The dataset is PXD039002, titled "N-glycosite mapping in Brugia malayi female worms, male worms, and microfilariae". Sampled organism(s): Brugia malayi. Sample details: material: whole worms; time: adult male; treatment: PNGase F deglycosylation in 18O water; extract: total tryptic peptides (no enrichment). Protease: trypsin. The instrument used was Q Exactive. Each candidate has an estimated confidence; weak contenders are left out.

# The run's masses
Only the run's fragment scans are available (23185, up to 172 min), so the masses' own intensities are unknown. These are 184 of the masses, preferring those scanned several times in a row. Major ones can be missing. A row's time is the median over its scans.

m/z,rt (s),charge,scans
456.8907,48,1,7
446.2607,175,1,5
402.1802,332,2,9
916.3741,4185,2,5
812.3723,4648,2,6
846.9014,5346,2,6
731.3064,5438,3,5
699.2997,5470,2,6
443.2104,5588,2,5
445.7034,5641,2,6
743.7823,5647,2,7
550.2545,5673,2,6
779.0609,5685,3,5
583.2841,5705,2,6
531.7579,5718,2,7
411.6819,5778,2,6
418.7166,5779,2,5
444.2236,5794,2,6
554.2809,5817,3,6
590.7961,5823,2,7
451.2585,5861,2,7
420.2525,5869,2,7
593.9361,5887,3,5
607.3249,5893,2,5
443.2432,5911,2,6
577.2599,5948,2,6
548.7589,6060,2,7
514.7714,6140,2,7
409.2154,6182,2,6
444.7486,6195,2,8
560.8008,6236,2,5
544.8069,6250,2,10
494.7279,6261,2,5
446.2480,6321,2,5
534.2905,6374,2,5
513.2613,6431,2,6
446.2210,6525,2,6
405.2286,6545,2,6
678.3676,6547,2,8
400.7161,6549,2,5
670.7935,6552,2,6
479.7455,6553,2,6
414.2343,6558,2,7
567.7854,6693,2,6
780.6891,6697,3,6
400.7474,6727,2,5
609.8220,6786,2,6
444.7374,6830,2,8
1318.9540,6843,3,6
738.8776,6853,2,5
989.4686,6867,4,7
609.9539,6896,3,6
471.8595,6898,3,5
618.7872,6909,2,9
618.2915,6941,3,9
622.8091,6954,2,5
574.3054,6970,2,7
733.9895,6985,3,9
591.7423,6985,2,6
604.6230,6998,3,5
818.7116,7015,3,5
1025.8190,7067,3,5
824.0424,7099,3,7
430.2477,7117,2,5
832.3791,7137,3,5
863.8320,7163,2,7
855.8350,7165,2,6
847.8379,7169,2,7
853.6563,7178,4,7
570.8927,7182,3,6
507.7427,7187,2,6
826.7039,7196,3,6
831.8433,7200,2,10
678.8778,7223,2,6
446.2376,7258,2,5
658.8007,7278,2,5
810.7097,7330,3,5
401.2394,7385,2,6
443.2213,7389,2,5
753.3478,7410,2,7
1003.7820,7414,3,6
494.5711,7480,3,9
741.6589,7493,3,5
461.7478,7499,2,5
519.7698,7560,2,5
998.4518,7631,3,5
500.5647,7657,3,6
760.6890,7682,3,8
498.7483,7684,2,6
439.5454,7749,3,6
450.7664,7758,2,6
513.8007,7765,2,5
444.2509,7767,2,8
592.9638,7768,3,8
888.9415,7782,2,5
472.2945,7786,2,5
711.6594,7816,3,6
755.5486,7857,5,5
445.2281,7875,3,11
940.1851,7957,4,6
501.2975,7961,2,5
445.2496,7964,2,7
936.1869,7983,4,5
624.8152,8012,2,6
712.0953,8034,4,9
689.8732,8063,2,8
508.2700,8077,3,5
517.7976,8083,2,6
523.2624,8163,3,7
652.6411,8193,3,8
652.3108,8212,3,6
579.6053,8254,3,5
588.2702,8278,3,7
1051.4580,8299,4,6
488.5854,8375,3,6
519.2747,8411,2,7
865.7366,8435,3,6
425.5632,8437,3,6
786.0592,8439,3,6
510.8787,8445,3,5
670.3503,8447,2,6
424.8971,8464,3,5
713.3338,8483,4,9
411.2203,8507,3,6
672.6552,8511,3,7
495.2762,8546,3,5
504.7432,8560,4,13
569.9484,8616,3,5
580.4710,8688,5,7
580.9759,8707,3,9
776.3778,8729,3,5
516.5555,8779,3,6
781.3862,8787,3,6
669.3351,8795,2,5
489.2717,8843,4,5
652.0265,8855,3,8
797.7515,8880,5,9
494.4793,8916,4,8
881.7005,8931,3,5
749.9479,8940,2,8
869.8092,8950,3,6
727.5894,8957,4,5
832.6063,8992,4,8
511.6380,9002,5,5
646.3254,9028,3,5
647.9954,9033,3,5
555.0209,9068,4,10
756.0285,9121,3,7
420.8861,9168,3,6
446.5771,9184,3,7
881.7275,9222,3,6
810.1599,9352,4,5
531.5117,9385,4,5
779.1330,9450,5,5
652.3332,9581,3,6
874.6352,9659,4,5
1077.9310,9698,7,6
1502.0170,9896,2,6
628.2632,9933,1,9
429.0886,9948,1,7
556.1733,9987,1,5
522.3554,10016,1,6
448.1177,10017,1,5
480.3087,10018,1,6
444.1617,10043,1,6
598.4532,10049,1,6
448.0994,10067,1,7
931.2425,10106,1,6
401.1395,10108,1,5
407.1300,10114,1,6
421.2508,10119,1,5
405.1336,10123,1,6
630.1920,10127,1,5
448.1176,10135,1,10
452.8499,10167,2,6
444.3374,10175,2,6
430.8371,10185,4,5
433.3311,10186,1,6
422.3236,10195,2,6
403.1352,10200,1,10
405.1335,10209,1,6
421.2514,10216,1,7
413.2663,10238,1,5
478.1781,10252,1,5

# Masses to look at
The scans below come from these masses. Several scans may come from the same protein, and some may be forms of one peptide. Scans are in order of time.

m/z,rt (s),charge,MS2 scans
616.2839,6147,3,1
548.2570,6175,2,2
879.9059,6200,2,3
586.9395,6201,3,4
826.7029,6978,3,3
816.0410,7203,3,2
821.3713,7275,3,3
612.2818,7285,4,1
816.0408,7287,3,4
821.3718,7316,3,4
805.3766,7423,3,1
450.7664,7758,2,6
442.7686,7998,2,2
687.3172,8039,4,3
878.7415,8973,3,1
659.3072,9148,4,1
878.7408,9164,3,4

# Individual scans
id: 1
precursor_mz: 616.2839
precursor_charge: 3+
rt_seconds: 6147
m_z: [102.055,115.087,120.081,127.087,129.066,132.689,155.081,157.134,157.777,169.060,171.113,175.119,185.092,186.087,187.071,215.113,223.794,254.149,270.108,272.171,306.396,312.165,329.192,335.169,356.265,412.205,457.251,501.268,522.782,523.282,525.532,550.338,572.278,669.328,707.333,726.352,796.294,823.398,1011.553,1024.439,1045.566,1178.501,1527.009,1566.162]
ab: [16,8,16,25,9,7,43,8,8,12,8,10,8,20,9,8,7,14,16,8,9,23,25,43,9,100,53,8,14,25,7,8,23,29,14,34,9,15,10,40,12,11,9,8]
Fragment annotation: 175.119 y1 +R, 329.192 y3 +PG, 457.251 y5 +GA, 572.278 y6 +D, 669.328 y7 +P, 335.169 y7^2+, 726.352 y8 +G, 823.398 y9 +P, 412.205 y9^2+, 155.081 b2 +GP, 254.149 b3 +V, 707.333 b8, 1024.439 b11 +MGE, 1178.501 b13 +PG, 215.113 y2-NH3, 312.165 y3-NH3, 127.087 a2, 129.066 GA internal, 169.060 GE-H2O internal, 187.071 GE internal, 270.108 GPD internal, 102.055 E immonium
Candidate peptides:
  GPVGPP[Oxidation]GEMGEPGPDGAPGR - high
  GPVGP[Oxidation]PGEMGEPGPDGAPGR - very low
Protein: Bm9021 (Bm1_13015, A0A0J9XNX4)

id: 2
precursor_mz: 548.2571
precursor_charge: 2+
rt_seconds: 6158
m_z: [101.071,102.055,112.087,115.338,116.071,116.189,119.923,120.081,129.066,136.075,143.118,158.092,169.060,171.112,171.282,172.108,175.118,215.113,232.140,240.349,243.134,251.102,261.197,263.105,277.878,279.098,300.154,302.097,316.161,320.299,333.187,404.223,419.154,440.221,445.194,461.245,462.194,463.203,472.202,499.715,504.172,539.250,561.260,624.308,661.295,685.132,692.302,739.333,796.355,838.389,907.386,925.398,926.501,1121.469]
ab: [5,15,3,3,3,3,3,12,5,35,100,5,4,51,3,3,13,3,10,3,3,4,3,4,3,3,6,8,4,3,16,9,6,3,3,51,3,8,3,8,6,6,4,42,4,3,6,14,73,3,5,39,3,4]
Fragment annotation: 175.118 y1 +R, 232.140 y2 +G, 333.187 y3 +T, 404.223 y4 +A, 461.245 y5 +G, 624.308 y6 +Y, 739.333 y7 +D, 796.355 y8 +G, 925.398 y9 +E, 463.203 y9^2+, 171.112 b2 +GL, 300.154 b3 +E, 472.202 b5 +GD, 158.092 y1-NH3, 215.113 y2-NH3, 316.161 y3-NH3, 907.386 y9-H2O, 143.118 a2, 539.250 precursor-H2O^2+, 101.071 GA-CO internal, 129.066 GA internal, 243.134 LE internal, 251.102 DY-CO internal, 279.098 DY internal, 302.097 EGD internal, 102.055 E immonium, 112.087 R-NH3 immonium, 136.075 Y immonium
Candidate peptides:
  GLEGDYGATGR - very high
Protein: Bm9021 (Bm1_13015, A0A0J9XNX4)

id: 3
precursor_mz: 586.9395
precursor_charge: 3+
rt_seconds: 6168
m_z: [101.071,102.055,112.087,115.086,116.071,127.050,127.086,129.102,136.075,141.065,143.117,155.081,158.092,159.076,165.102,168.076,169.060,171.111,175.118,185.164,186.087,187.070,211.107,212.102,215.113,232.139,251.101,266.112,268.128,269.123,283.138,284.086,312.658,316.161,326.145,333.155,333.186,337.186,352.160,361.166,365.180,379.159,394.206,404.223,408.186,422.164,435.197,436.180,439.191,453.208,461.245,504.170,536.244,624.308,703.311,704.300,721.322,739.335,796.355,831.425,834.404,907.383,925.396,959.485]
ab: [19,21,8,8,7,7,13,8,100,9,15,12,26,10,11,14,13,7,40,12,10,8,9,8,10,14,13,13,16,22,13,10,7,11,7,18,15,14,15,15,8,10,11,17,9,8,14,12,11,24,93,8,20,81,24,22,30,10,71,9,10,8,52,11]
Relative to scan 2, this peptide measures about 663.30 Da heavier. The peaks in common include that scan's y2, y3, y4, y5, y6, y7, y8 and y9. Moved by the same mass: scan 2's b2 to 834.404 (b9 here).
Fragment annotation: 175.118 y1 +R, 232.139 y2 +G, 333.186 y3 +T, 404.223 y4 +A, 461.245 y5 +G, 624.308 y6 +Y, 312.658 y6^2+, 739.335 y7 +D, 796.355 y8 +G, 925.396 y9 +E, 186.087 b2 +QG, 283.138 b3 +P, 453.208 b5 +P[Oxidation]G, 721.322 b8 +PNG, 834.404 b9 +L, 215.113 y2-NH3, 316.161 y3-NH3, 361.166 y7-H2O^2+, 907.383 y9-H2O, 168.076 b2-H2O, 169.060 b2-NH3, 266.112 b3-NH3, 379.159 b4-NH3, 435.197 b5-H2O, 436.180 b5-NH3, 703.311 b8-H2O, 704.300 b8-NH3, 101.071 a1, 158.092 a2, 127.086 GP-CO internal, 141.065 TG-H2O internal, 143.117 GL-CO internal, 155.081 GP internal, 159.076 TG internal, 171.111 GL internal, 187.070 EG internal, 211.107 PP[Oxidation] internal, 212.102 PN internal, 268.128 GPP[Oxidation] internal, 269.123 GPN internal, 326.145 GPNG internal, 365.180 PP[Oxidation]GP internal, 439.191 P[Oxidation]GPNG internal, 536.244 PP[Oxidation]GPNG internal, 102.055 E immonium, 112.087 R-NH3 immonium, 136.075 Y immonium
Candidate peptides:
  QGPP[Oxidation]GPNGLEGDYGATGR - moderate
Protein: Bm9021 (Bm1_13015, A0A0J9XNX4), if the peptide is right

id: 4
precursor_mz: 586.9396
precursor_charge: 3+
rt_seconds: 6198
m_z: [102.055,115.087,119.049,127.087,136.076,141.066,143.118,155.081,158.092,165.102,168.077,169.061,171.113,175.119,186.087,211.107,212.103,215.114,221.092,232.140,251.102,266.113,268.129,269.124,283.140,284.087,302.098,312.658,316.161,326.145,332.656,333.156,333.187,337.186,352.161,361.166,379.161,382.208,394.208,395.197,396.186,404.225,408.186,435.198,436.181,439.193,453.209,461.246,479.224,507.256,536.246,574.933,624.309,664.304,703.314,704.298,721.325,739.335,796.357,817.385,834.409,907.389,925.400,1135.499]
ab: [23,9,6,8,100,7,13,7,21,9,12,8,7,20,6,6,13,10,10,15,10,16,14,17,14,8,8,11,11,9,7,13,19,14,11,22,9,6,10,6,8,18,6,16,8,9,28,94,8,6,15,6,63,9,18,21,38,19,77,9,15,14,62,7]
Compared with scan 2, the neutral mass is about 663.30 Da heavier. The peaks in common include that scan's y2, y3, y4, y5, y6, y7, y8 and y9. Moved by the same mass: that scan's b2 to 834.409 (b9 here), b5 to 1135.499 (b12 here).
Fragment annotation: 175.119 y1 +R, 232.140 y2 +G, 333.187 y3 +T, 404.225 y4 +A, 461.246 y5 +G, 624.309 y6 +Y, 312.658 y6^2+, 739.335 y7 +D, 796.357 y8 +G, 925.400 y9 +E, 186.087 b2 +QG, 283.140 b3 +P, 396.186 b4 +P[Oxidation], 453.209 b5 +G, 664.304 b7 +PN, 721.325 b8 +G, 834.409 b9 +L, 1135.499 b12 +EGD, 215.114 y2-NH3, 316.161 y3-NH3, 361.166 y7-H2O^2+, 907.389 y9-H2O, 168.077 b2-H2O, 169.061 b2-NH3, 266.113 b3-NH3, 379.161 b4-NH3, 435.198 b5-H2O, 436.181 b5-NH3, 703.314 b8-H2O, 704.298 b8-NH3, 817.385 b9-NH3, 158.092 a2, 127.087 GP-CO internal, 143.118 GL-CO internal, 155.081 GP internal, 171.113 GL internal, 211.107 PP[Oxidation] internal, 212.103 PN internal, 221.092 YG internal, 268.129 GPP[Oxidation] internal, 269.124 GPN internal, 284.087 EGD-H2O internal, 302.098 EGD internal, 326.145 GPNG internal, 382.208 PNGL internal, 439.193 P[Oxidation]GPNG internal, 479.224 PP[Oxidation]GPN internal, 536.246 PP[Oxidation]GPNG internal, 102.055 E immonium, 136.076 Y immonium
Candidate peptides:
  QGPP[Oxidation]GPNGLEGDYGATGR - high
Protein: Bm9021 (Bm1_13015, A0A0J9XNX4)

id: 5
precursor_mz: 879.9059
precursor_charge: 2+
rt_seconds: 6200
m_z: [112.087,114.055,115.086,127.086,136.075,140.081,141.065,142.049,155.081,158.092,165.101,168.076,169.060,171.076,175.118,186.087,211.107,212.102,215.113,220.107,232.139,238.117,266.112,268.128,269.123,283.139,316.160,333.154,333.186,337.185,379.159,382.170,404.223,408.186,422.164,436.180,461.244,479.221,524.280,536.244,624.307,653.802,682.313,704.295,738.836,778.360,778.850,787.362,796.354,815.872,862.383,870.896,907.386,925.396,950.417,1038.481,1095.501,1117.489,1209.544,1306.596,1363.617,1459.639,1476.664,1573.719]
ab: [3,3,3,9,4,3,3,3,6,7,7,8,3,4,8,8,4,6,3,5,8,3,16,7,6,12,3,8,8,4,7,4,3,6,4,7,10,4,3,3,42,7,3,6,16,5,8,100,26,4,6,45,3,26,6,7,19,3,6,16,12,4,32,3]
The same neutral mass as scan 4, in a different charge state and at about the same time. The peaks in common include that scan's y1, y2, y3, y4, y5, y6, y8 and y9.
Fragment annotation: 175.118 y1 +R, 232.139 y2 +G, 333.186 y3 +T, 404.223 y4 +A, 461.244 y5 +G, 624.307 y6 +Y, 796.354 y8 +GD, 925.396 y9 +E, 1038.481 y10 +L, 1095.501 y11 +G, 1209.544 y12 +N, 1306.596 y13 +P, 653.802 y13^2+, 1363.617 y14 +G, 682.313 y14^2+, 1476.664 y15 +P[Oxidation], 738.836 y15^2+, 1573.719 y16 +P, 787.362 y16^2+, 815.872 y17^2+ +G, 186.087 b2 +QG, 283.139 b3 +P, 215.113 y2-NH3, 316.160 y3-NH3, 907.386 y9-H2O, 1459.639 y15-NH3, 778.360 y16-H2O^2+, 778.850 y16-NH3^2+, 168.076 b2-H2O, 169.060 b2-NH3, 266.112 b3-NH3, 379.159 b4-NH3, 436.180 b5-NH3, 704.295 b8-NH3, 1117.489 b12-H2O, 158.092 a2, 870.896 precursor-H2O^2+, 127.086 GP-CO internal, 155.081 GP internal, 171.076 P[Oxidation]G internal, 211.107 PP[Oxidation] internal, 212.102 PN internal, 268.128 GPP[Oxidation] internal, 269.123 GPN internal, 382.170 P[Oxidation]GPN internal, 479.221 PP[Oxidation]GPN internal, 536.244 PP[Oxidation]GPNG internal, 112.087 R-NH3 immonium, 136.075 Y immonium
Candidate peptides:
  QGPP[Oxidation]GPNGLEGDYGATGR - high
Protein: Bm9021 (Bm1_13015, A0A0J9XNX4)

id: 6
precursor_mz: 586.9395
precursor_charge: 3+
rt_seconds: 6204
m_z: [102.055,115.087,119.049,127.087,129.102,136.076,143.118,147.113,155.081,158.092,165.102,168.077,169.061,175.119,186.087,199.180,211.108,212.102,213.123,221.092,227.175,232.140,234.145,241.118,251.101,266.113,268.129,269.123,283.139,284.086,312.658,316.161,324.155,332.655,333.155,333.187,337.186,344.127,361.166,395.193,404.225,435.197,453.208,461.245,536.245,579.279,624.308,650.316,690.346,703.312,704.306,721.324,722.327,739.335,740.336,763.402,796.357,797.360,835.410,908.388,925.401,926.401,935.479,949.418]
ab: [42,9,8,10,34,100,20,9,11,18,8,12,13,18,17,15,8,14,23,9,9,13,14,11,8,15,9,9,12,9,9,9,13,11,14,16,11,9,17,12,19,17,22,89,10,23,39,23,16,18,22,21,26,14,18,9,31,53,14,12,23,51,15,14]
Same precursor as scan 4 and at about the same time. Shared peaks include that scan's y3, y4, y5, y6, y6^2+, y7, y8 and y9.
Fragment annotation: 175.119 y1 +R, 232.140 y2 +G, 333.187 y3 +T, 404.225 y4 +A, 461.245 y5 +G, 624.308 y6 +Y, 312.658 y6^2+, 739.335 y7 +D, 796.357 y8 +G, 925.401 y9 +E, 186.087 b2 +QG, 283.139 b3 +P, 453.208 b5 +P[Oxidation]G, 721.324 b8 +PNG, 316.161 y3-NH3, 361.166 y7-H2O^2+, 168.077 b2-H2O, 169.061 b2-NH3, 266.113 b3-NH3, 435.197 b5-H2O, 703.312 b8-H2O, 158.092 a2, 127.087 GP-CO internal, 155.081 GP internal, 211.108 PP[Oxidation] internal, 212.102 PN internal, 221.092 YG internal, 268.129 GPP[Oxidation] internal, 269.123 GPN internal, 536.245 PP[Oxidation]GPNG internal, 102.055 E immonium, 136.076 Y immonium
Candidate peptides:
  QGPP[Oxidation]GPNGLEGDYGATGR - moderate
Protein: Bm9021 (Bm1_13015, A0A0J9XNX4), if the peptide is right

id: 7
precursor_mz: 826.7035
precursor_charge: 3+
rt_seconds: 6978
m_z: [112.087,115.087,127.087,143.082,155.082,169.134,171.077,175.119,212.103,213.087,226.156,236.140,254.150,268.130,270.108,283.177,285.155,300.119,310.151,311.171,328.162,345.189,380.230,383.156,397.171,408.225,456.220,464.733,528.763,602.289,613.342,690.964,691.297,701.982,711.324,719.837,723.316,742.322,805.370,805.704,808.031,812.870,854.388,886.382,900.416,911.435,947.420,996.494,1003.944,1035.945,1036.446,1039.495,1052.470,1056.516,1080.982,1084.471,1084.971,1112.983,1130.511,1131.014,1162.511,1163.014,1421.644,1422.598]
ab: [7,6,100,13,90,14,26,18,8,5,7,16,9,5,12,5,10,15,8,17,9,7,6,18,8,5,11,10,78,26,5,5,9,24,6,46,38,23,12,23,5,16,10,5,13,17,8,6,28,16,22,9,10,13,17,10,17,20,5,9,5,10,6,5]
Fragment annotation: 175.119 y1 +R, 345.189 y3 +P[Oxidation]G, 602.289 y6 +P[Oxidation]GS, 464.733 y9^2+ +P[Oxidation]GR, 1056.516 y11 +GA, 528.763 y11^2+, 719.837 y15^2+, 812.870 y17^2+ +GE, 886.382 y18^2+ +M[Oxidation], 1035.945 y21^2+ +P[Oxidation]GE, 1084.471 y22^2+ +P, 1112.983 y23^2+ +G, 742.322 y23^3+, 1162.511 y24^2+ +V, 155.082 b2 +GP, 254.150 b3 +V, 311.171 b4 +G, 408.225 b5 +P, 328.162 y3-NH3, 911.435 y9-NH3, 456.220 y9-NH3^2+, 1039.495 y11-NH3, 1421.644 y15-NH3, 711.324 y15-NH3^2+, 854.388 y18-CH4SO^2+, 1003.944 y21-CH4SO^2+, 1052.470 y22-CH4SO^2+, 1080.982 y23-CH4SO^2+, 1130.511 y24-CH4SO^2+, 236.140 b3-H2O, 127.087 a2, 226.156 a3, 283.177 a4, 380.230 a5, 805.370 precursor-CH4SO^3+, 143.082 P[Oxidation]G-CO internal, 171.077 P[Oxidation]G internal, 213.087 PD internal, 268.130 GPP[Oxidation] internal, 270.108 GPD internal, 300.119 P[Oxidation]GE internal, 383.156 P[Oxidation]GPD internal, 397.171 PP[Oxidation]GE internal, 112.087 R-NH3 immonium, 805.704 precursor-CH4SO^3+ isotope, 1036.446 y21^2+ isotope, 1084.971 y22^2+ isotope, 1131.014 y24-CH4SO^2+ isotope, 1163.014 y24^2+ isotope
Candidate peptides:
  GPVGPP[Oxidation]GEM[Oxidation]GEP[Oxidation]GPDGAP[Oxidation]GRP[Oxidation]GSP[Oxidation]GR - very low
Protein: Bm9021 (Bm1_13015, A0A0J9XNX4), if the peptide is right

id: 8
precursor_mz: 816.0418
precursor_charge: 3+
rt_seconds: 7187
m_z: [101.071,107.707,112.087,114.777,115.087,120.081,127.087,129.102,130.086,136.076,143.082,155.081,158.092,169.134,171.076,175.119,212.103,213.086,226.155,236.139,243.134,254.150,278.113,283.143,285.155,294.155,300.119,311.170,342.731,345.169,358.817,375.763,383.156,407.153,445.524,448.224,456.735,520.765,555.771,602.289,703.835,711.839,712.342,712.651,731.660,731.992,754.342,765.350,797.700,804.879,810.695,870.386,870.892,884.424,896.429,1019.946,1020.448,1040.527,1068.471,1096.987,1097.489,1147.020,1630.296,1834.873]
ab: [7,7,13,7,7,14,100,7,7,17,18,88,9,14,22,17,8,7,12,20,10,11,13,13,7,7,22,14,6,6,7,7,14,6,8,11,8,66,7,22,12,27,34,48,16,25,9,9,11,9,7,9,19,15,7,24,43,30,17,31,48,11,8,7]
Fragment annotation: 175.119 y1 +R, 602.289 y6, 456.735 y9^2+ +PGR, 1040.527 y11 +GA, 520.765 y11^2+, 711.839 y15^2+, 870.386 y18^2+ +MGE, 1019.946 y21^2+ +P[Oxidation]GE, 1068.471 y22^2+ +P, 1096.987 y23^2+ +G, 731.660 y23^3+, 155.081 b2 +GP, 254.150 b3 +V, 311.170 b4 +G, 158.092 y1-NH3, 448.224 y9-NH3^2+, 236.139 b3-H2O, 127.087 a2, 226.155 a3, 143.082 P[Oxidation]G-CO internal, 171.076 P[Oxidation]G internal, 213.086 PD internal, 300.119 P[Oxidation]GE internal, 383.156 P[Oxidation]GPD internal, 112.087 R-NH3 immonium, 712.342 y15^2+ isotope, 731.992 y23^3+ isotope, 1020.448 y21^2+ isotope, 1097.489 y23^2+ isotope
Candidate peptides:
  GPVGPP[Oxidation]GEMGEP[Oxidation]GPDGAPGRP[Oxidation]GSP[Oxidation]GR - very low
Protein: Bm9021 (Bm1_13015, A0A0J9XNX4), if the peptide is right

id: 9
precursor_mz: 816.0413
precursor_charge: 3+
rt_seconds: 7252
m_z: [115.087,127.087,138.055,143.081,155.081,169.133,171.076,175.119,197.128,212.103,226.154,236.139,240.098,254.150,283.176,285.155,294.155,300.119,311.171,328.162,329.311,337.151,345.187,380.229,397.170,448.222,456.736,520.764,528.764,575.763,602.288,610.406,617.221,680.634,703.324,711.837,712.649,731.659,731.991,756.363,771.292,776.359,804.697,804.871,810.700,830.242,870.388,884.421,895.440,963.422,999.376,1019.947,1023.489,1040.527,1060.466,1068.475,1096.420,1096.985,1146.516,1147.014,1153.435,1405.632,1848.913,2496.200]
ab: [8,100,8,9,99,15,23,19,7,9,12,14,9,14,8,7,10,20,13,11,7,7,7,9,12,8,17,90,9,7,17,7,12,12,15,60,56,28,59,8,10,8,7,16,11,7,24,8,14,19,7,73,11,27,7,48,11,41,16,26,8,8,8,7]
Compared with scan 1, the neutral mass is about 599.27 Da heavier. The peaks in common include that scan's b2, b3 and y1. Moved by the same mass, divided by the ion's charge: that scan's y9^2+ to 711.837 (y15^2+ here).
Fragment annotation: 175.119 y1 +R, 345.187 y3 +P[Oxidation]G, 602.288 y6 +P[Oxidation]GS, 456.736 y9^2+ +PGR, 1040.527 y11 +GA, 520.764 y11^2+, 711.837 y15^2+, 776.359 y16^2+ +E, 804.871 y17^2+ +G, 870.388 y18^2+ +M, 963.422 y20^2+ +GE, 1019.947 y21^2+ +P[Oxidation], 1068.475 y22^2+ +P, 1096.985 y23^2+ +G, 731.659 y23^3+, 1146.516 y24^2+ +V, 155.081 b2 +GP, 254.150 b3 +V, 311.171 b4 +G, 328.162 y3-NH3, 895.440 y9-NH3, 448.222 y9-NH3^2+, 1023.489 y11-NH3, 1405.632 y15-NH3, 703.324 y15-NH3^2+, 236.139 b3-H2O, 127.087 a2, 226.154 a3, 283.176 a4, 143.081 P[Oxidation]G-CO internal, 169.133 PV-CO internal, 171.076 P[Oxidation]G internal, 197.128 PV internal, 300.119 P[Oxidation]GE internal, 397.170 PP[Oxidation]GE internal, 617.221 P[Oxidation]GEMGE internal, 731.991 y23^3+ isotope, 1147.014 y24^2+ isotope
Candidate peptides:
  GPVGPP[Oxidation]GEMGEP[Oxidation]GPDGAPGRP[Oxidation]GSP[Oxidation]GR - moderate
Protein: Bm9021 (Bm1_13015, A0A0J9XNX4), if the peptide is right

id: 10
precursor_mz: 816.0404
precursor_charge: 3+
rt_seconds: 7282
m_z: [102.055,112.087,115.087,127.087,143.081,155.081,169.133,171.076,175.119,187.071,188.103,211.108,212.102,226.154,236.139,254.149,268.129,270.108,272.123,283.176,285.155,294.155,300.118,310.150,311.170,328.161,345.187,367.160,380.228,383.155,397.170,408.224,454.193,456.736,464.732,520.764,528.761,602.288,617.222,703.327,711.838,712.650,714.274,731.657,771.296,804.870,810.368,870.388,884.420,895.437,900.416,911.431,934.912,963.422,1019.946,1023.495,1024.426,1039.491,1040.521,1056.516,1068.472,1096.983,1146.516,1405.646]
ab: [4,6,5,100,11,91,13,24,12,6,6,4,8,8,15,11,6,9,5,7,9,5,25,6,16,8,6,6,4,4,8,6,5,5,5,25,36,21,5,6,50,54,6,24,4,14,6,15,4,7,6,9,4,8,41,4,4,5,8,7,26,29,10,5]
Fragment annotation: 175.119 y1 +R, 345.187 y3 +P[Oxidation]G, 602.288 y6 +P[Oxidation]GS, 456.736 y9^2+ +PGR, 1040.521 y11 +GA, 520.764 y11^2+, 711.838 y15^2+, 804.870 y17^2+ +GE, 870.388 y18^2+ +M, 934.912 y19^2+ +E, 963.422 y20^2+ +G, 1019.946 y21^2+ +P[Oxidation], 1068.472 y22^2+ +P, 1096.983 y23^2+ +G, 731.657 y23^3+, 1146.516 y24^2+ +V, 155.081 b2 +GP, 254.149 b3 +V, 311.170 b4 +G, 408.224 b5 +P, 328.161 y3-NH3, 895.437 y9-NH3, 1023.495 y11-NH3, 1405.646 y15-NH3, 703.327 y15-NH3^2+, 236.139 b3-H2O, 127.087 a2, 226.154 a3, 283.176 a4, 380.228 a5, 810.368 precursor-NH3^3+, 143.081 P[Oxidation]G-CO internal, 171.076 P[Oxidation]G internal, 187.071 GE internal, 211.108 PP[Oxidation] internal, 268.129 GPP[Oxidation] internal, 270.108 GPD internal, 300.118 P[Oxidation]GE internal, 383.155 P[Oxidation]GPD internal, 397.170 PP[Oxidation]GE internal, 617.222 P[Oxidation]GEMGE internal, 102.055 E immonium, 112.087 R-NH3 immonium
Candidate peptides:
  GPVGPP[Oxidation]GEMGEP[Oxidation]GPDGAPGRP[Oxidation]GSP[Oxidation]GR - low
  GPVGPP[Oxidation]GEMGEPGPDGAP[Oxidation]GRP[Oxidation]GSP[Oxidation]GR - very low
Protein: Bm9021 (Bm1_13015, A0A0J9XNX4), if the peptide is right

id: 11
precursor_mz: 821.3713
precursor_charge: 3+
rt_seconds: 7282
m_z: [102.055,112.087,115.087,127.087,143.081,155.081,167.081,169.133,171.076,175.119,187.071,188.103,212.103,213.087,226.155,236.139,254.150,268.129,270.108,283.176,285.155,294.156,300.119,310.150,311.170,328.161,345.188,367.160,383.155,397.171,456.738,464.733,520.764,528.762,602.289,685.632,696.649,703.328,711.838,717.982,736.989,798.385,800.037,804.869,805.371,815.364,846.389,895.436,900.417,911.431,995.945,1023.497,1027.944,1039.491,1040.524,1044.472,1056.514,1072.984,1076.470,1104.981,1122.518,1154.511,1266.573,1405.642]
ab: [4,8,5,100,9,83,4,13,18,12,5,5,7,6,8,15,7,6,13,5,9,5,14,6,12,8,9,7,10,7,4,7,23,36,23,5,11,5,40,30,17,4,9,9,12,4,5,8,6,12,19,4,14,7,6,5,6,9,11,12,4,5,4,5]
Fragment annotation: 175.119 y1 +R, 345.188 y3 +P[Oxidation]G, 602.289 y6 +P[Oxidation]GS, 464.733 y9^2+ +P[Oxidation]GR, 1056.514 y11 +GA, 528.762 y11^2+, 711.838 y15^2+, 804.869 y17^2+ +GE, 1027.944 y21^2+, 1076.470 y22^2+ +P, 1104.981 y23^2+ +G, 736.989 y23^3+, 1154.511 y24^2+ +V, 155.081 b2 +GP, 254.150 b3 +V, 311.170 b4 +G, 328.161 y3-NH3, 798.385 y8-NH3, 911.431 y9-NH3, 1039.491 y11-NH3, 1405.642 y15-NH3, 703.328 y15-NH3^2+, 995.945 y21-CH4SO^2+, 1044.472 y22-CH4SO^2+, 1072.984 y23-CH4SO^2+, 1122.518 y24-CH4SO^2+, 236.139 b3-H2O, 127.087 a2, 226.155 a3, 283.176 a4, 800.037 precursor-CH4SO^3+, 815.364 precursor-H2O^3+, 143.081 P[Oxidation]G-CO internal, 171.076 P[Oxidation]G internal, 187.071 GE internal, 213.087 PD internal, 268.129 GPP[Oxidation] internal, 270.108 GPD internal, 300.119 P[Oxidation]GE internal, 367.160 PGPD internal, 397.171 PP[Oxidation]GE internal, 102.055 E immonium, 112.087 R-NH3 immonium, 805.371 y17^2+ isotope
Candidate peptides:
  GPVGPP[Oxidation]GEM[Oxidation]GEPGPDGAP[Oxidation]GRP[Oxidation]GSP[Oxidation]GR - very low
  GPVGPP[Oxidation]GEM[Oxidation]GEP[Oxidation]GPDGAPGRP[Oxidation]GSP[Oxidation]GR - very low
Protein: Bm9021 (Bm1_13015, A0A0J9XNX4), if the peptide is right

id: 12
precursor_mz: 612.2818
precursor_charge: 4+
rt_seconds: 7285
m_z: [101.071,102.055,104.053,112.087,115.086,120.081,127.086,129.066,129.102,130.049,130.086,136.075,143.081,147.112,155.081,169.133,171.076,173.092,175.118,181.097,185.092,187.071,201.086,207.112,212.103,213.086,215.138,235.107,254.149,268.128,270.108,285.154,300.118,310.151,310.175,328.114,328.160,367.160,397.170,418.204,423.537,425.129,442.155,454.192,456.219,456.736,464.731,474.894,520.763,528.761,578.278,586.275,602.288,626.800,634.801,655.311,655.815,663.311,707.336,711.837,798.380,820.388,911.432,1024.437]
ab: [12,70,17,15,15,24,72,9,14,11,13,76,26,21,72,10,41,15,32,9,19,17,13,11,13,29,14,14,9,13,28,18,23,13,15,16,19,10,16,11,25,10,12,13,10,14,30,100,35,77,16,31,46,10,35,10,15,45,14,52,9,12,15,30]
Fragment annotation: 175.118 y1 +R, 602.288 y6, 464.731 y9^2+ +P[Oxidation]GR, 528.761 y11^2+ +GA, 586.275 y12^2+ +D, 634.801 y13^2+ +P, 423.537 y13^3+, 663.311 y14^2+ +G, 711.837 y15^2+ +P, 474.894 y15^3+, 155.081 b2 +GP, 254.149 b3 +V, 707.336 b8, 1024.437 b11 +MGE, 328.160 y3-NH3, 798.380 y8-NH3, 911.432 y9-NH3, 456.219 y9-NH3^2+, 127.086 a2, 101.071 GA-CO internal, 129.066 GA internal, 143.081 P[Oxidation]G-CO internal, 171.076 P[Oxidation]G internal, 173.092 SP[Oxidation]-CO internal, 185.092 AP[Oxidation] internal, 187.071 GE internal, 201.086 SP[Oxidation] internal, 213.086 PD internal, 268.128 GPP[Oxidation] internal, 270.108 GPD internal, 300.118 P[Oxidation]GE internal, 367.160 PGPD internal, 397.170 PP[Oxidation]GE internal, 454.192 PDGAP[Oxidation] internal, 102.055 E immonium, 104.053 M immonium, 112.087 R-NH3 immonium
Candidate peptides:
  GPVGPP[Oxidation]GEMGEPGPDGAP[Oxidation]GRP[Oxidation]GSP[Oxidation]GR - very low
Protein: Bm9021 (Bm1_13015, A0A0J9XNX4), if the peptide is right

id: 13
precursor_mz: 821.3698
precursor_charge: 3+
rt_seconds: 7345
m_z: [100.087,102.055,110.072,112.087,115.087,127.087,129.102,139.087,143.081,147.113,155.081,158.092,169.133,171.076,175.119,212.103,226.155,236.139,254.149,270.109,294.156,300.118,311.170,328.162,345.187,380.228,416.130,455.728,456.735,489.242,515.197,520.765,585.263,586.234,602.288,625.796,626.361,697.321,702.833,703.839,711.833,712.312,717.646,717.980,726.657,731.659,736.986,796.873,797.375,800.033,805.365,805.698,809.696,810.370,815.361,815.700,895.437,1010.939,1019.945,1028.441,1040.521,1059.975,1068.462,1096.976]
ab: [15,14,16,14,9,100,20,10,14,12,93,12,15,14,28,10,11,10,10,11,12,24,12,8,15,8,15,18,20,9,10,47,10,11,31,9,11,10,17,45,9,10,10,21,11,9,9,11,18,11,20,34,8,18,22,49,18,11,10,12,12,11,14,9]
Fragment annotation: 175.119 y1 +R, 345.187 y3 +P[Oxidation]G, 489.242 y5 +GS, 602.288 y6 +P[Oxidation], 456.735 y9^2+ +PGR, 1040.521 y11 +GA, 520.765 y11^2+, 703.839 y15^2+, 796.873 y17^2+ +GE, 1019.945 y21^2+, 736.986 y23^3+ +GP[Oxidation], 155.081 b2 +GP, 254.149 b3 +V, 311.170 b4 +G, 158.092 y1-NH3, 328.162 y3-NH3, 585.263 y6-NH3, 895.437 y9-NH3, 1010.939 y21-H2O^2+, 236.139 b3-H2O, 127.087 a2, 226.155 a3, 800.033 precursor-CH4SO^3+, 815.361 precursor-H2O^3+, 815.700 precursor-NH3^3+, 143.081 GP[Oxidation]-CO internal, 171.076 GP[Oxidation] internal, 270.109 GPD internal, 300.118 P[Oxidation]GE internal, 102.055 E immonium, 112.087 R-NH3 immonium, 797.375 y17^2+ isotope
Candidate peptides:
  GPVGP[Oxidation]P[Oxidation]GEM[Oxidation]GEPGPDGAPGRP[Oxidation]GSP[Oxidation]GR - very low
Protein: Bm9021 (Bm1_13015, A0A0J9XNX4), if the peptide is right

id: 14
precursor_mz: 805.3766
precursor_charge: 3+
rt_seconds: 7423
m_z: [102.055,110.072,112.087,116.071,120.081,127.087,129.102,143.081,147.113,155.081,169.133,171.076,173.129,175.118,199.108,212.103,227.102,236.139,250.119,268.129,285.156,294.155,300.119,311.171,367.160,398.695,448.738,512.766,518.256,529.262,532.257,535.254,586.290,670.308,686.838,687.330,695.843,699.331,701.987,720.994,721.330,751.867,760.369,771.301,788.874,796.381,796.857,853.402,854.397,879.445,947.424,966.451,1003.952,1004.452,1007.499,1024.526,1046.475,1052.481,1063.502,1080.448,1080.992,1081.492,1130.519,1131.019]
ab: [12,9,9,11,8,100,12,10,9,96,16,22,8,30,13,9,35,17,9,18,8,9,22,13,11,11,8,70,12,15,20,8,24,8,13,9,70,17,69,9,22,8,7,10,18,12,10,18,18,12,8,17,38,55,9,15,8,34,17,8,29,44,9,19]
Fragment annotation: 175.118 y1 +R, 586.290 y6, 448.738 y9^2+ +PGR, 1024.526 y11 +GA, 512.766 y11^2+, 695.843 y15^2+, 760.369 y16^2+ +E, 788.874 y17^2+ +G, 854.397 y18^2+ +M, 947.424 y20^2+ +GE, 1003.952 y21^2+ +P[Oxidation], 1052.481 y22^2+ +P, 1080.992 y23^2+ +G, 720.994 y23^3+, 1130.519 y24^2+ +V, 155.081 b2 +GP, 311.171 b4 +VG, 879.445 y9-NH3, 1007.499 y11-NH3, 686.838 y15-H2O^2+, 687.330 y15-NH3^2+, 236.139 b3-H2O, 127.087 a2, 143.081 P[Oxidation]G-CO internal, 171.076 P[Oxidation]G internal, 199.108 EP-CO internal, 227.102 EP internal, 268.129 GPP[Oxidation] internal, 300.119 P[Oxidation]GE internal, 367.160 PGPD internal, 102.055 E immonium, 112.087 R-NH3 immonium, 721.330 y23^3+ isotope, 1004.452 y21^2+ isotope, 1081.492 y23^2+ isotope, 1131.019 y24^2+ isotope
Candidate peptides:
  GPVGPP[Oxidation]GEMGEPGPDGAPGRP[Oxidation]GSPGR - very low
  GPVGPP[Oxidation]GEMGEPGPDGAPGRPGSP[Oxidation]GR - very low
Protein: Bm9021 (Bm1_13015, A0A0J9XNX4), if the peptide is right

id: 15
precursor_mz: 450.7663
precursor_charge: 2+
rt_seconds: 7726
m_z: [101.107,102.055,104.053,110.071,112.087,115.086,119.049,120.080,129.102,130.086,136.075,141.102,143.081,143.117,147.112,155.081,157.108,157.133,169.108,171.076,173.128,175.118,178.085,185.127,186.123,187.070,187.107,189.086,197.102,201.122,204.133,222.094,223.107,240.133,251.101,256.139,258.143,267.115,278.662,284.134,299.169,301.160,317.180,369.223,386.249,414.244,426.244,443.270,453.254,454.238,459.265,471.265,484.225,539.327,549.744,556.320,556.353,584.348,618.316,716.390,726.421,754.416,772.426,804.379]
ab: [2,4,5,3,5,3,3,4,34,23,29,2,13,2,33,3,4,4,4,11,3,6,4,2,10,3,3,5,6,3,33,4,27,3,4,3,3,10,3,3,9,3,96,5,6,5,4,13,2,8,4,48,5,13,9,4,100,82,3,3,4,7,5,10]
Fragment annotation: 147.112 y1 +K, 204.133 y2 +G, 317.180 y3 +P[Oxidation], 301.160 b3 +RGS, 414.244 b4 +L, 471.265 b5 +G, 584.348 b6 +I, 754.416 b8 +P[Oxidation]G, 129.102 y1-H2O, 130.086 y1-NH3, 186.123 y2-H2O, 187.107 y2-NH3, 299.169 y3-H2O, 197.102 b2-NH3, 284.134 b3-NH3, 453.254 b5-H2O, 454.238 b5-NH3, 386.249 a4, 443.270 a5, 556.353 a6, 726.421 a8, 143.081 P[Oxidation]G-CO internal, 171.076 P[Oxidation]G internal, 173.128 SL-CO internal, 201.122 SL internal, 240.133 GSL-H2O internal, 258.143 GSL internal, 101.107 K immonium, 112.087 R-NH3 immonium
Candidate peptides:
  RGSLGIP[Oxidation]GK - high
Protein: Bm9021 (Bm1_13015, A0A0J9XNX4)

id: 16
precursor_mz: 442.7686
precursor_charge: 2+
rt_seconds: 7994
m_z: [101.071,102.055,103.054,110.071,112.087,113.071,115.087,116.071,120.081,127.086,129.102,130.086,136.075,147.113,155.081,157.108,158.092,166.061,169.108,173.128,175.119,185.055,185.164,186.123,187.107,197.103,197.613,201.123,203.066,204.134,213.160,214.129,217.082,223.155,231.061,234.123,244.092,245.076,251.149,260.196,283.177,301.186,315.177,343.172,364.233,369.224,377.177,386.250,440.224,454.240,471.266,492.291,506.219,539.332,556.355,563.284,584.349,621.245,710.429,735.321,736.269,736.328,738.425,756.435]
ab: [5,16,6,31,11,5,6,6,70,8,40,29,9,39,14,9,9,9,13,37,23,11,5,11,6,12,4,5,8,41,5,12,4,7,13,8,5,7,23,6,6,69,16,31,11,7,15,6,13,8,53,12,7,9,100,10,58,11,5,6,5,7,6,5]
Relative to scan 15, the neutral mass is about 16.00 Da lighter. Recurring here: scan 15's b5, b6, y1 and y2. Moved by the same mass: scan 15's b8 to 738.425, y3 to 301.186.
Fragment annotation: 147.113 y1 +K, 204.134 y2 +G, 301.186 y3 +P, 214.129 b2 +RG, 471.266 b5 +SLG, 584.349 b6 +I, 738.425 b8 +PG, 129.102 y1-H2O, 130.086 y1-NH3, 186.123 y2-H2O, 187.107 y2-NH3, 283.177 y3-H2O, 197.103 b2-NH3, 454.240 b5-NH3, 556.355 a6, 710.429 a8, 112.087 R-NH3 immonium
Candidate peptides:
  RGSLGIPGK - very high
Protein: Bm9021 (Bm1_13015, A0A0J9XNX4)
Likely also present: IHLQVDDESDR (3+, m/z 442.88): 175.119 y1, 251.149 b2, 364.233 b3, 377.177 y3, 492.291 b4, 506.219 y4, 621.245 y5, 736.269 y6

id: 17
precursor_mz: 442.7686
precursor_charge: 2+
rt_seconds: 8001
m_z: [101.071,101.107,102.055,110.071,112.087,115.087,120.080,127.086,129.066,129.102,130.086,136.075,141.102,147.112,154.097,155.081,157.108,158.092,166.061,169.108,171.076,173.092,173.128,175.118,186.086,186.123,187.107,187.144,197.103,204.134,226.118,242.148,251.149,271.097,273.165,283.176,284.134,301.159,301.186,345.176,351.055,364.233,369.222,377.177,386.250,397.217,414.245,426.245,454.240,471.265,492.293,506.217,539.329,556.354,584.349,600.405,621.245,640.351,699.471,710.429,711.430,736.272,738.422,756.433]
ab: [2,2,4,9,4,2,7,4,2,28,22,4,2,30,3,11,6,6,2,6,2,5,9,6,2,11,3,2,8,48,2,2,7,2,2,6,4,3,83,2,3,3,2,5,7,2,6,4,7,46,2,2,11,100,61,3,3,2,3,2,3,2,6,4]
Same precursor as scan 16 and at about the same time. Recurring here: scan 16's b5, b6, b8, y1, y2 and y3.
Fragment annotation: 147.112 y1 +K, 204.134 y2 +G, 301.186 y3 +P, 301.159 b3 +RGS, 414.245 b4 +L, 471.265 b5 +G, 584.349 b6 +I, 738.422 b8 +PG, 129.102 y1-H2O, 130.086 y1-NH3, 186.123 y2-H2O, 187.107 y2-NH3, 283.176 y3-H2O, 197.103 b2-NH3, 284.134 b3-NH3, 397.217 b4-NH3, 454.240 b5-NH3, 273.165 a3, 386.250 a4, 556.354 a6, 710.429 a8, 127.086 PG-CO internal, 155.081 PG internal, 101.107 K immonium, 112.087 R-NH3 immonium
Candidate peptides:
  RGSLGIPGK - very high
Protein: Bm9021 (Bm1_13015, A0A0J9XNX4)
Likely also present: IHLQVDDESDR (3+, m/z 442.88): 175.118 y1, 251.149 b2, 364.233 b3, 377.177 y3, 492.293 b4, 506.217 y4, 621.245 y5, 736.272 y6

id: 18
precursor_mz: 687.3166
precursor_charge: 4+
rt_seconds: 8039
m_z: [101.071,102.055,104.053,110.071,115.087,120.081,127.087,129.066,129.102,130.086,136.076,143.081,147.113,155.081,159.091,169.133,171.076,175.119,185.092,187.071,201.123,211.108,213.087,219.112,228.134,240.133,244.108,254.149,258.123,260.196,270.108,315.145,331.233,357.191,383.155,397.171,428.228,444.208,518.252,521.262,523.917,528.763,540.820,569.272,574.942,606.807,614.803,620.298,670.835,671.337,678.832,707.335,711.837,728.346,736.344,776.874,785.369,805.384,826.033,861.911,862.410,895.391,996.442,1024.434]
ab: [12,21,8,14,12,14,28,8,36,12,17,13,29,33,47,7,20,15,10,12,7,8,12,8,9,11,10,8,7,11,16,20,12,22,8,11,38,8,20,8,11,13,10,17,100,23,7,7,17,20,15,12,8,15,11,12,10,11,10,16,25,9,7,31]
Fragment annotation: 147.113 y1 +K, 159.091 y4^3+ +RDG, 606.807 y12^2+, 670.835 y14^2+ +GA, 728.346 y15^2+ +D, 776.874 y16^2+ +P, 518.252 y16^3+, 805.384 y17^2+ +G, 861.911 y18^2+ +P[Oxidation], 574.942 y18^3+, 155.081 b2 +GP, 254.149 b3 +V, 707.335 b8, 895.391 b10 +MG, 1024.434 b11 +E, 129.102 y1-H2O, 130.086 y1-NH3, 127.087 a2, 996.442 a11, 101.071 GA-CO internal, 129.066 GA internal, 143.081 P[Oxidation]G-CO internal, 171.076 P[Oxidation]G internal, 185.092 AP[Oxidation] internal, 187.071 GE internal, 211.108 PP[Oxidation] internal, 213.087 PD internal, 270.108 GPD internal, 383.155 P[Oxidation]GPD internal, 397.171 PP[Oxidation]GE internal, 102.055 E immonium, 104.053 M immonium, 671.337 y14^2+ isotope, 862.410 y18^2+ isotope
Candidate peptides:
  GPVGPP[Oxidation]GEMGEP[Oxidation]GPDGAP[Oxidation]GRPGSP[Oxidation]GRDGK - very low
  GPVGPP[Oxidation]GEMGEP[Oxidation]GPDGAPGRP[Oxidation]GSP[Oxidation]GRDGK - very low
  GPVGPP[Oxidation]GEMGEP[Oxidation]GPDGAP[Oxidation]GRP[Oxidation]GSPGRDGK - very low
Protein: Bm9021 (Bm1_13015, A0A0J9XNX4), if the peptide is right

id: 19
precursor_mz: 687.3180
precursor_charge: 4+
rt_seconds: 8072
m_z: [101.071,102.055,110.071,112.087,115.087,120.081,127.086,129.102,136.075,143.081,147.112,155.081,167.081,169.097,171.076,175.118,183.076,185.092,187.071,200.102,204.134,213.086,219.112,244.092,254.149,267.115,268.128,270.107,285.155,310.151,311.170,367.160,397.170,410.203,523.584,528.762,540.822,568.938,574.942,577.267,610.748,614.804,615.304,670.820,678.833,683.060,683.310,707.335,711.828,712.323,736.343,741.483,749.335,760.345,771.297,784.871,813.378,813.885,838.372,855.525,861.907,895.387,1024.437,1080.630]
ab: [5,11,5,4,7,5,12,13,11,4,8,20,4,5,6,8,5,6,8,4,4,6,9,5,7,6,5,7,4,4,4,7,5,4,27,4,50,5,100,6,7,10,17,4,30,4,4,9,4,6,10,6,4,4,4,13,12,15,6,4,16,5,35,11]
Compared with scan 1, this peptide measures about 899.41 Da heavier. The peaks in common include scan 1's b2, b3, b8 and b11. Moved by the same mass, divided by the ion's charge: that scan's y7^2+ to 784.871 (y16^2+ here), y9^2+ to 861.907 (y18^2+ here).
Fragment annotation: 147.112 y1 +K, 204.134 y2 +G, 614.804 y12^2+, 410.203 y12^3+, 678.833 y14^2+ +GA, 736.343 y15^2+ +D, 784.871 y16^2+ +P, 523.584 y16^3+, 813.378 y17^2+ +G, 861.907 y18^2+ +P, 574.942 y18^3+, 155.081 b2 +GP, 254.149 b3 +V, 311.170 b4 +G, 707.335 b8, 838.372 b9 +M, 895.387 b10 +G, 1024.437 b11 +E, 129.102 y1-H2O, 127.086 a2, 683.060 precursor-NH3^4+, 143.081 P[Oxidation]G-CO internal, 171.076 P[Oxidation]G internal, 185.092 AP[Oxidation] internal, 187.071 GE internal, 213.086 PD internal, 244.092 DGA internal, 268.128 GPP[Oxidation] internal, 270.107 GPD internal, 367.160 PGPD internal, 397.170 PP[Oxidation]GE internal, 102.055 E immonium, 112.087 R-NH3 immonium, 683.310 precursor-NH3^4+ isotope, 813.885 y17^2+ isotope
Candidate peptides:
  GPVGPP[Oxidation]GEMGEPGPDGAP[Oxidation]GRP[Oxidation]GSP[Oxidation]GRDGK - moderate
Protein: Bm9021 (Bm1_13015, A0A0J9XNX4), if the peptide is right

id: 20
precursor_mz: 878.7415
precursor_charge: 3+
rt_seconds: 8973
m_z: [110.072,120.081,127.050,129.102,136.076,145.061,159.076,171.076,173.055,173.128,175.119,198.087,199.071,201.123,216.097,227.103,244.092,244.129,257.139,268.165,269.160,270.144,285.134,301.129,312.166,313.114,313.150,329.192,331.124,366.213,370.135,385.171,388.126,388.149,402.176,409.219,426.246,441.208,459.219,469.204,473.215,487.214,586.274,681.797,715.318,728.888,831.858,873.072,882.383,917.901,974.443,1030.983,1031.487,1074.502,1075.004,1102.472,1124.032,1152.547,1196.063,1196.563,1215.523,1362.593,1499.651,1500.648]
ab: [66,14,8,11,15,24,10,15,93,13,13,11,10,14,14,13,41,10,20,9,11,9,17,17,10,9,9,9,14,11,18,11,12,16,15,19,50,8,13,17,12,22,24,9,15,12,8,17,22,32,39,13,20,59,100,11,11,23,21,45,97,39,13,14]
Fragment annotation: 175.119 y1 +R, 329.192 y3 +PG, 426.246 y4 +P, 586.274 y5 +C[Carbamidomethyl], 715.318 y6 +E, 1102.472 y10, 1215.523 y11 +P[Oxidation], 1362.593 y12 +F, 681.797 y12^2+, 1499.651 y13 +H, 831.858 y14^2+ +Y, 882.383 y15^2+ +T, 917.901 y16^2+ +A, 974.443 y17^2+ +L, 1030.983 y18^2+ +L, 1074.502 y19^2+ +S, 1124.032 y20^2+ +V, 1152.547 y21^2+ +G, 1196.063 y22^2+ +S, 173.055 b2 +DG, 244.092 b3 +A, 331.124 b4 +S, 388.149 b5 +G, 487.214 b6 +V, 312.166 y3-NH3, 409.219 y4-NH3, 313.114 b4-H2O, 370.135 b5-H2O, 469.204 b6-H2O, 145.061 a2, 216.097 a3, 459.219 a6, 159.076 AS internal, 171.076 P[Oxidation]G internal, 173.128 SL-CO internal, 201.123 SL internal, 244.129 SGV internal, 257.139 HF-CO internal, 285.134 HF internal, 301.129 YH internal, 388.126 P[Oxidation]GGC[Carbamidomethyl] internal, 402.176 TYH internal, 473.215 ATYH internal, 110.072 H immonium, 120.081 F immonium, 136.076 Y immonium, 1031.487 y18^2+ isotope, 1075.004 y19^2+ isotope, 1196.563 y22^2+ isotope, 1500.648 y13 isotope
Candidate peptides:
  DGASGVSLLATYHFP[Oxidation]GGC[Carbamidomethyl]IEC[Carbamidomethyl]PPGR - high
Protein: Bm9021 (Bm1_13015, A0A0J9XNX4)

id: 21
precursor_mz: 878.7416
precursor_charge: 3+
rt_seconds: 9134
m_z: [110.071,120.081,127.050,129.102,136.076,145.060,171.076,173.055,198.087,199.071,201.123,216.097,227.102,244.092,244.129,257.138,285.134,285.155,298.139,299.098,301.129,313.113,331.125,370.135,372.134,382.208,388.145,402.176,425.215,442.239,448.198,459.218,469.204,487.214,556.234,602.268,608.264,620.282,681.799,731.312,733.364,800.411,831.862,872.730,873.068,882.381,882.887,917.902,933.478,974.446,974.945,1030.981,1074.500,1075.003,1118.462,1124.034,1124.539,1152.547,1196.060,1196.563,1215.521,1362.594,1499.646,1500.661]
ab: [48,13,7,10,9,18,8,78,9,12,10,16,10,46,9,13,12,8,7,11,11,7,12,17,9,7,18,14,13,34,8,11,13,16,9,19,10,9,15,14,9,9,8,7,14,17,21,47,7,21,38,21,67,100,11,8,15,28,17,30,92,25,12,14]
The same precursor as scan 20, but 3 min later. A modification may sit on another residue here, which would move the fragments between the two sites. Shared peaks include that scan's y15^2+, y16^2+, y17^2+, y18^2+, y19^2+, y20^2+, y21^2+ and y22^2+.
Fragment annotation: 442.239 y4, 602.268 y5 +C[Carbamidomethyl], 731.312 y6 +E, 1118.462 y10, 1215.521 y11 +P, 608.264 y11^2+, 1362.594 y12 +F, 681.799 y12^2+, 1499.646 y13 +H, 831.862 y14^2+ +Y, 882.381 y15^2+ +T, 917.902 y16^2+ +A, 974.446 y17^2+ +L, 1030.981 y18^2+ +L, 1074.500 y19^2+ +S, 1124.034 y20^2+ +V, 1152.547 y21^2+ +G, 1196.060 y22^2+ +S, 173.055 b2 +DG, 244.092 b3 +A, 331.125 b4 +S, 388.145 b5 +G, 487.214 b6 +V, 800.411 b9 +SLL, 425.215 y4-NH3, 313.113 b4-H2O, 370.135 b5-H2O, 469.204 b6-H2O, 556.234 b7-H2O, 145.060 a2, 216.097 a3, 459.218 a6, 872.730 precursor-H2O^3+, 873.068 precursor-NH3^3+, 171.076 P[Oxidation]G internal, 201.123 SL internal, 244.129 SGV internal, 257.138 HF-CO internal, 285.134 HF internal, 301.129 YH internal, 372.134 PGGC[Carbamidomethyl] internal, 402.176 TYH internal, 448.198 YHF internal, 110.071 H immonium, 120.081 F immonium, 136.076 Y immonium, 882.887 y15^2+ isotope, 974.945 y17^2+ isotope, 1075.003 y19^2+ isotope, 1124.539 y20^2+ isotope, 1196.563 y22^2+ isotope, 1500.661 y13 isotope
Candidate peptides:
  DGASGVSLLATYHFPGGC[Carbamidomethyl]IEC[Carbamidomethyl]PP[Oxidation]GR - moderate
Protein: Bm9021 (Bm1_13015, A0A0J9XNX4), if the peptide is right

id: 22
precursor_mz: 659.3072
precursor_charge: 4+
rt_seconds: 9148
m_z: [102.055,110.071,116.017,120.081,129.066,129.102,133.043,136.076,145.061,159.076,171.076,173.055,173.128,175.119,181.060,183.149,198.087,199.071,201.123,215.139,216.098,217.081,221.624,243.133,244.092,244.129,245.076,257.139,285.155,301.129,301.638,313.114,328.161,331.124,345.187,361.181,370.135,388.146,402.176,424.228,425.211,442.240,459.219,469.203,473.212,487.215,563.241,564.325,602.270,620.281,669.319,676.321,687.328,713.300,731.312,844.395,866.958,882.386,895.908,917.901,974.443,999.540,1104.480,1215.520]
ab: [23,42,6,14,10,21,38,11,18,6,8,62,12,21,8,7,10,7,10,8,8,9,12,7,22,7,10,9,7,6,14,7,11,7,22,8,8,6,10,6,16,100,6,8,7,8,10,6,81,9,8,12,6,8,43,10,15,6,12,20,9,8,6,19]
The same neutral mass as scan 20, at another charge, but 3 min later. A modification may sit on another residue here, which would move the fragments between the two sites. The peaks in common include scan 20's b4, b5, b6, y1, y11, y15^2+, y16^2+ and y17^2+.
Fragment annotation: 175.119 y1 +R, 345.187 y3 +P[Oxidation]G, 442.240 y4 +P, 221.624 y4^2+, 602.270 y5 +C[Carbamidomethyl], 301.638 y5^2+, 731.312 y6 +E, 844.395 y7 +I, 1215.520 y11, 882.386 y15^2+, 917.901 y16^2+ +A, 974.443 y17^2+ +L, 173.055 b2 +DG, 244.092 b3 +A, 331.124 b4 +S, 388.146 b5 +G, 487.215 b6 +V, 687.328 b8 +SL, 895.908 b18^2+, 328.161 y3-NH3, 424.228 y4-H2O, 425.211 y4-NH3, 713.300 y6-H2O, 313.114 b4-H2O, 370.135 b5-H2O, 469.203 b6-H2O, 669.319 b8-H2O, 145.061 a2, 216.098 a3, 459.219 a6, 129.066 GA internal, 159.076 AS internal, 171.076 P[Oxidation]G internal, 173.128 SL-CO internal, 201.123 SL internal, 215.139 IE-CO internal, 243.133 IE internal, 244.129 SGV internal, 301.129 YH internal, 402.176 TYH internal, 473.212 ATYH internal, 102.055 E immonium, 110.071 H immonium, 120.081 F immonium, 133.043 C(cam) immonium, 136.076 Y immonium
Candidate peptides:
  DGASGVSLLATYHFPGGC[Carbamidomethyl]IEC[Carbamidomethyl]PP[Oxidation]GR - moderate
Protein: Bm9021 (Bm1_13015, A0A0J9XNX4), if the peptide is right

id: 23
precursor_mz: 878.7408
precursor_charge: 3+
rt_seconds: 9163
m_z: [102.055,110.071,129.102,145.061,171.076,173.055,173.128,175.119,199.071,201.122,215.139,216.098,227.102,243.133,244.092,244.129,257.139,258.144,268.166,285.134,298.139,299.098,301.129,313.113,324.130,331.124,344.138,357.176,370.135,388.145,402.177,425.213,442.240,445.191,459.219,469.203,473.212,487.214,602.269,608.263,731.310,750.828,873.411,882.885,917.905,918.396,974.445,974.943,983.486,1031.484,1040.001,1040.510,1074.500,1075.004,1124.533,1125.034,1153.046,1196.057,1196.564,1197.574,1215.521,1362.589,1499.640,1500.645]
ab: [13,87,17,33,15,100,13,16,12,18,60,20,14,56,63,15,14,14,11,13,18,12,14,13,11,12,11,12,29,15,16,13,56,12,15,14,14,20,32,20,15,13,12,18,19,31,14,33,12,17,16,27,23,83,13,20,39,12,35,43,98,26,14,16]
The same precursor as scan 20, but 3 min later. A modification may sit on another residue here, which would move the fragments between the two sites. Shared peaks include scan 20's y1, y11, y12, y13, y16^2+, y17^2+, y19^2+ and y22^2+.
Fragment annotation: 175.119 y1 +R, 442.240 y4 +PP[Oxidation]G, 602.269 y5 +C[Carbamidomethyl], 731.310 y6 +E, 1215.521 y11, 608.263 y11^2+, 1362.589 y12 +F, 1499.640 y13 +H, 917.905 y16^2+ +ATY, 974.445 y17^2+ +L, 1074.500 y19^2+ +SL, 1196.057 y22^2+ +SGV, 173.055 b2 +DG, 244.092 b3 +A, 331.124 b4 +S, 388.145 b5 +G, 487.214 b6 +V, 425.213 y4-NH3, 313.113 b4-H2O, 370.135 b5-H2O, 469.203 b6-H2O, 145.061 a2, 216.098 a3, 459.219 a6, 171.076 P[Oxidation]G internal, 173.128 SL-CO internal, 201.122 SL internal, 215.139 IE-CO internal, 243.133 IE internal, 244.129 SGV internal, 257.139 HF-CO internal, 285.134 HF internal, 301.129 YH internal, 402.177 TYH internal, 473.212 ATYH internal, 102.055 E immonium, 110.071 H immonium, 1500.645 y13 isotope
Candidate peptides:
  DGASGVSLLATYHFPGGC[Carbamidomethyl]IEC[Carbamidomethyl]PP[Oxidation]GR - moderate
Protein: Bm9021 (Bm1_13015, A0A0J9XNX4), if the peptide is right

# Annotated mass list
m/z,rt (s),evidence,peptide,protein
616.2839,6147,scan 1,GPVGPP[Oxidation]GEMGEPGPDGAPGR (site uncertain),Bm9021 (A0A0J9XNX4)
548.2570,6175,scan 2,GLEGDYGATGR,Bm9021 (A0A0J9XNX4)
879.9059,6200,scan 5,QGPP[Oxidation]GPNGLEGDYGATGR,Bm9021 (A0A0J9XNX4)
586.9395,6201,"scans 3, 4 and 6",QGPP[Oxidation]GPNGLEGDYGATGR,Bm9021 (A0A0J9XNX4)
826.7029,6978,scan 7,GPVGPP[Oxidation]GEM[Oxidation]GEP[Oxidation]GPDGAP[Oxidation]GRP[Oxidation]GSP[Oxidation]GR (only a guess),"Bm9021 (A0A0J9XNX4), if the peptide is right"
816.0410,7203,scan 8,GPVGPP[Oxidation]GEMGEP[Oxidation]GPDGAPGRP[Oxidation]GSP[Oxidation]GR (only a guess),"Bm9021 (A0A0J9XNX4), if the peptide is right"
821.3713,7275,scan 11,GPVGPP[Oxidation]GEM[Oxidation]GEPGPDGAP[Oxidation]GRP[Oxidation]GSP[Oxidation]GR (only a guess),"Bm9021 (A0A0J9XNX4), if the peptide is right"
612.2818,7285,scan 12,GPVGPP[Oxidation]GEMGEPGPDGAP[Oxidation]GRP[Oxidation]GSP[Oxidation]GR (only a guess),"Bm9021 (A0A0J9XNX4), if the peptide is right"
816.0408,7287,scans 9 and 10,GPVGPP[Oxidation]GEMGEP[Oxidation]GPDGAPGRP[Oxidation]GSP[Oxidation]GR (uncertain),"Bm9021 (A0A0J9XNX4), if the peptide is right"
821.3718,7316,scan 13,GPVGP[Oxidation]P[Oxidation]GEM[Oxidation]GEPGPDGAPGRP[Oxidation]GSP[Oxidation]GR (only a guess),"Bm9021 (A0A0J9XNX4), if the peptide is right"
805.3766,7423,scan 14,GPVGPP[Oxidation]GEMGEPGPDGAPGRP[Oxidation]GSPGR (only a guess),"Bm9021 (A0A0J9XNX4), if the peptide is right"
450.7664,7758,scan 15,RGSLGIP[Oxidation]GK,Bm9021 (A0A0J9XNX4)
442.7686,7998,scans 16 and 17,RGSLGIPGK,Bm9021 (A0A0J9XNX4)
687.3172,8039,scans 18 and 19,GPVGPP[Oxidation]GEMGEPGPDGAP[Oxidation]GRP[Oxidation]GSP[Oxidation]GRDGK (uncertain),"Bm9021 (A0A0J9XNX4), if the peptide is right"
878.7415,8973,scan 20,DGASGVSLLATYHFP[Oxidation]GGC[Carbamidomethyl]IEC[Carbamidomethyl]PPGR,Bm9021 (A0A0J9XNX4)
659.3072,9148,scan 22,DGASGVSLLATYHFPGGC[Carbamidomethyl]IEC[Carbamidomethyl]PP[Oxidation]GR (uncertain),"Bm9021 (A0A0J9XNX4), if the peptide is right"
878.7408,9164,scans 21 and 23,DGASGVSLLATYHFPGGC[Carbamidomethyl]IEC[Carbamidomethyl]PP[Oxidation]GR (uncertain),"Bm9021 (A0A0J9XNX4), if the peptide is right"

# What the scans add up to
- Scans 1, 2, 4, 5, 15, 16, 17 and 20: 5 peptides of Bm9021 (Bm1_13015, A0A0J9XNX4). These scans cover residues 123-174 and 179-198 of its 291 residues. Scans 3, 6, 7, 8, 9, 10, 11, 12, 13, 14, 18, 19, 21, 22 and 23 may belong here too.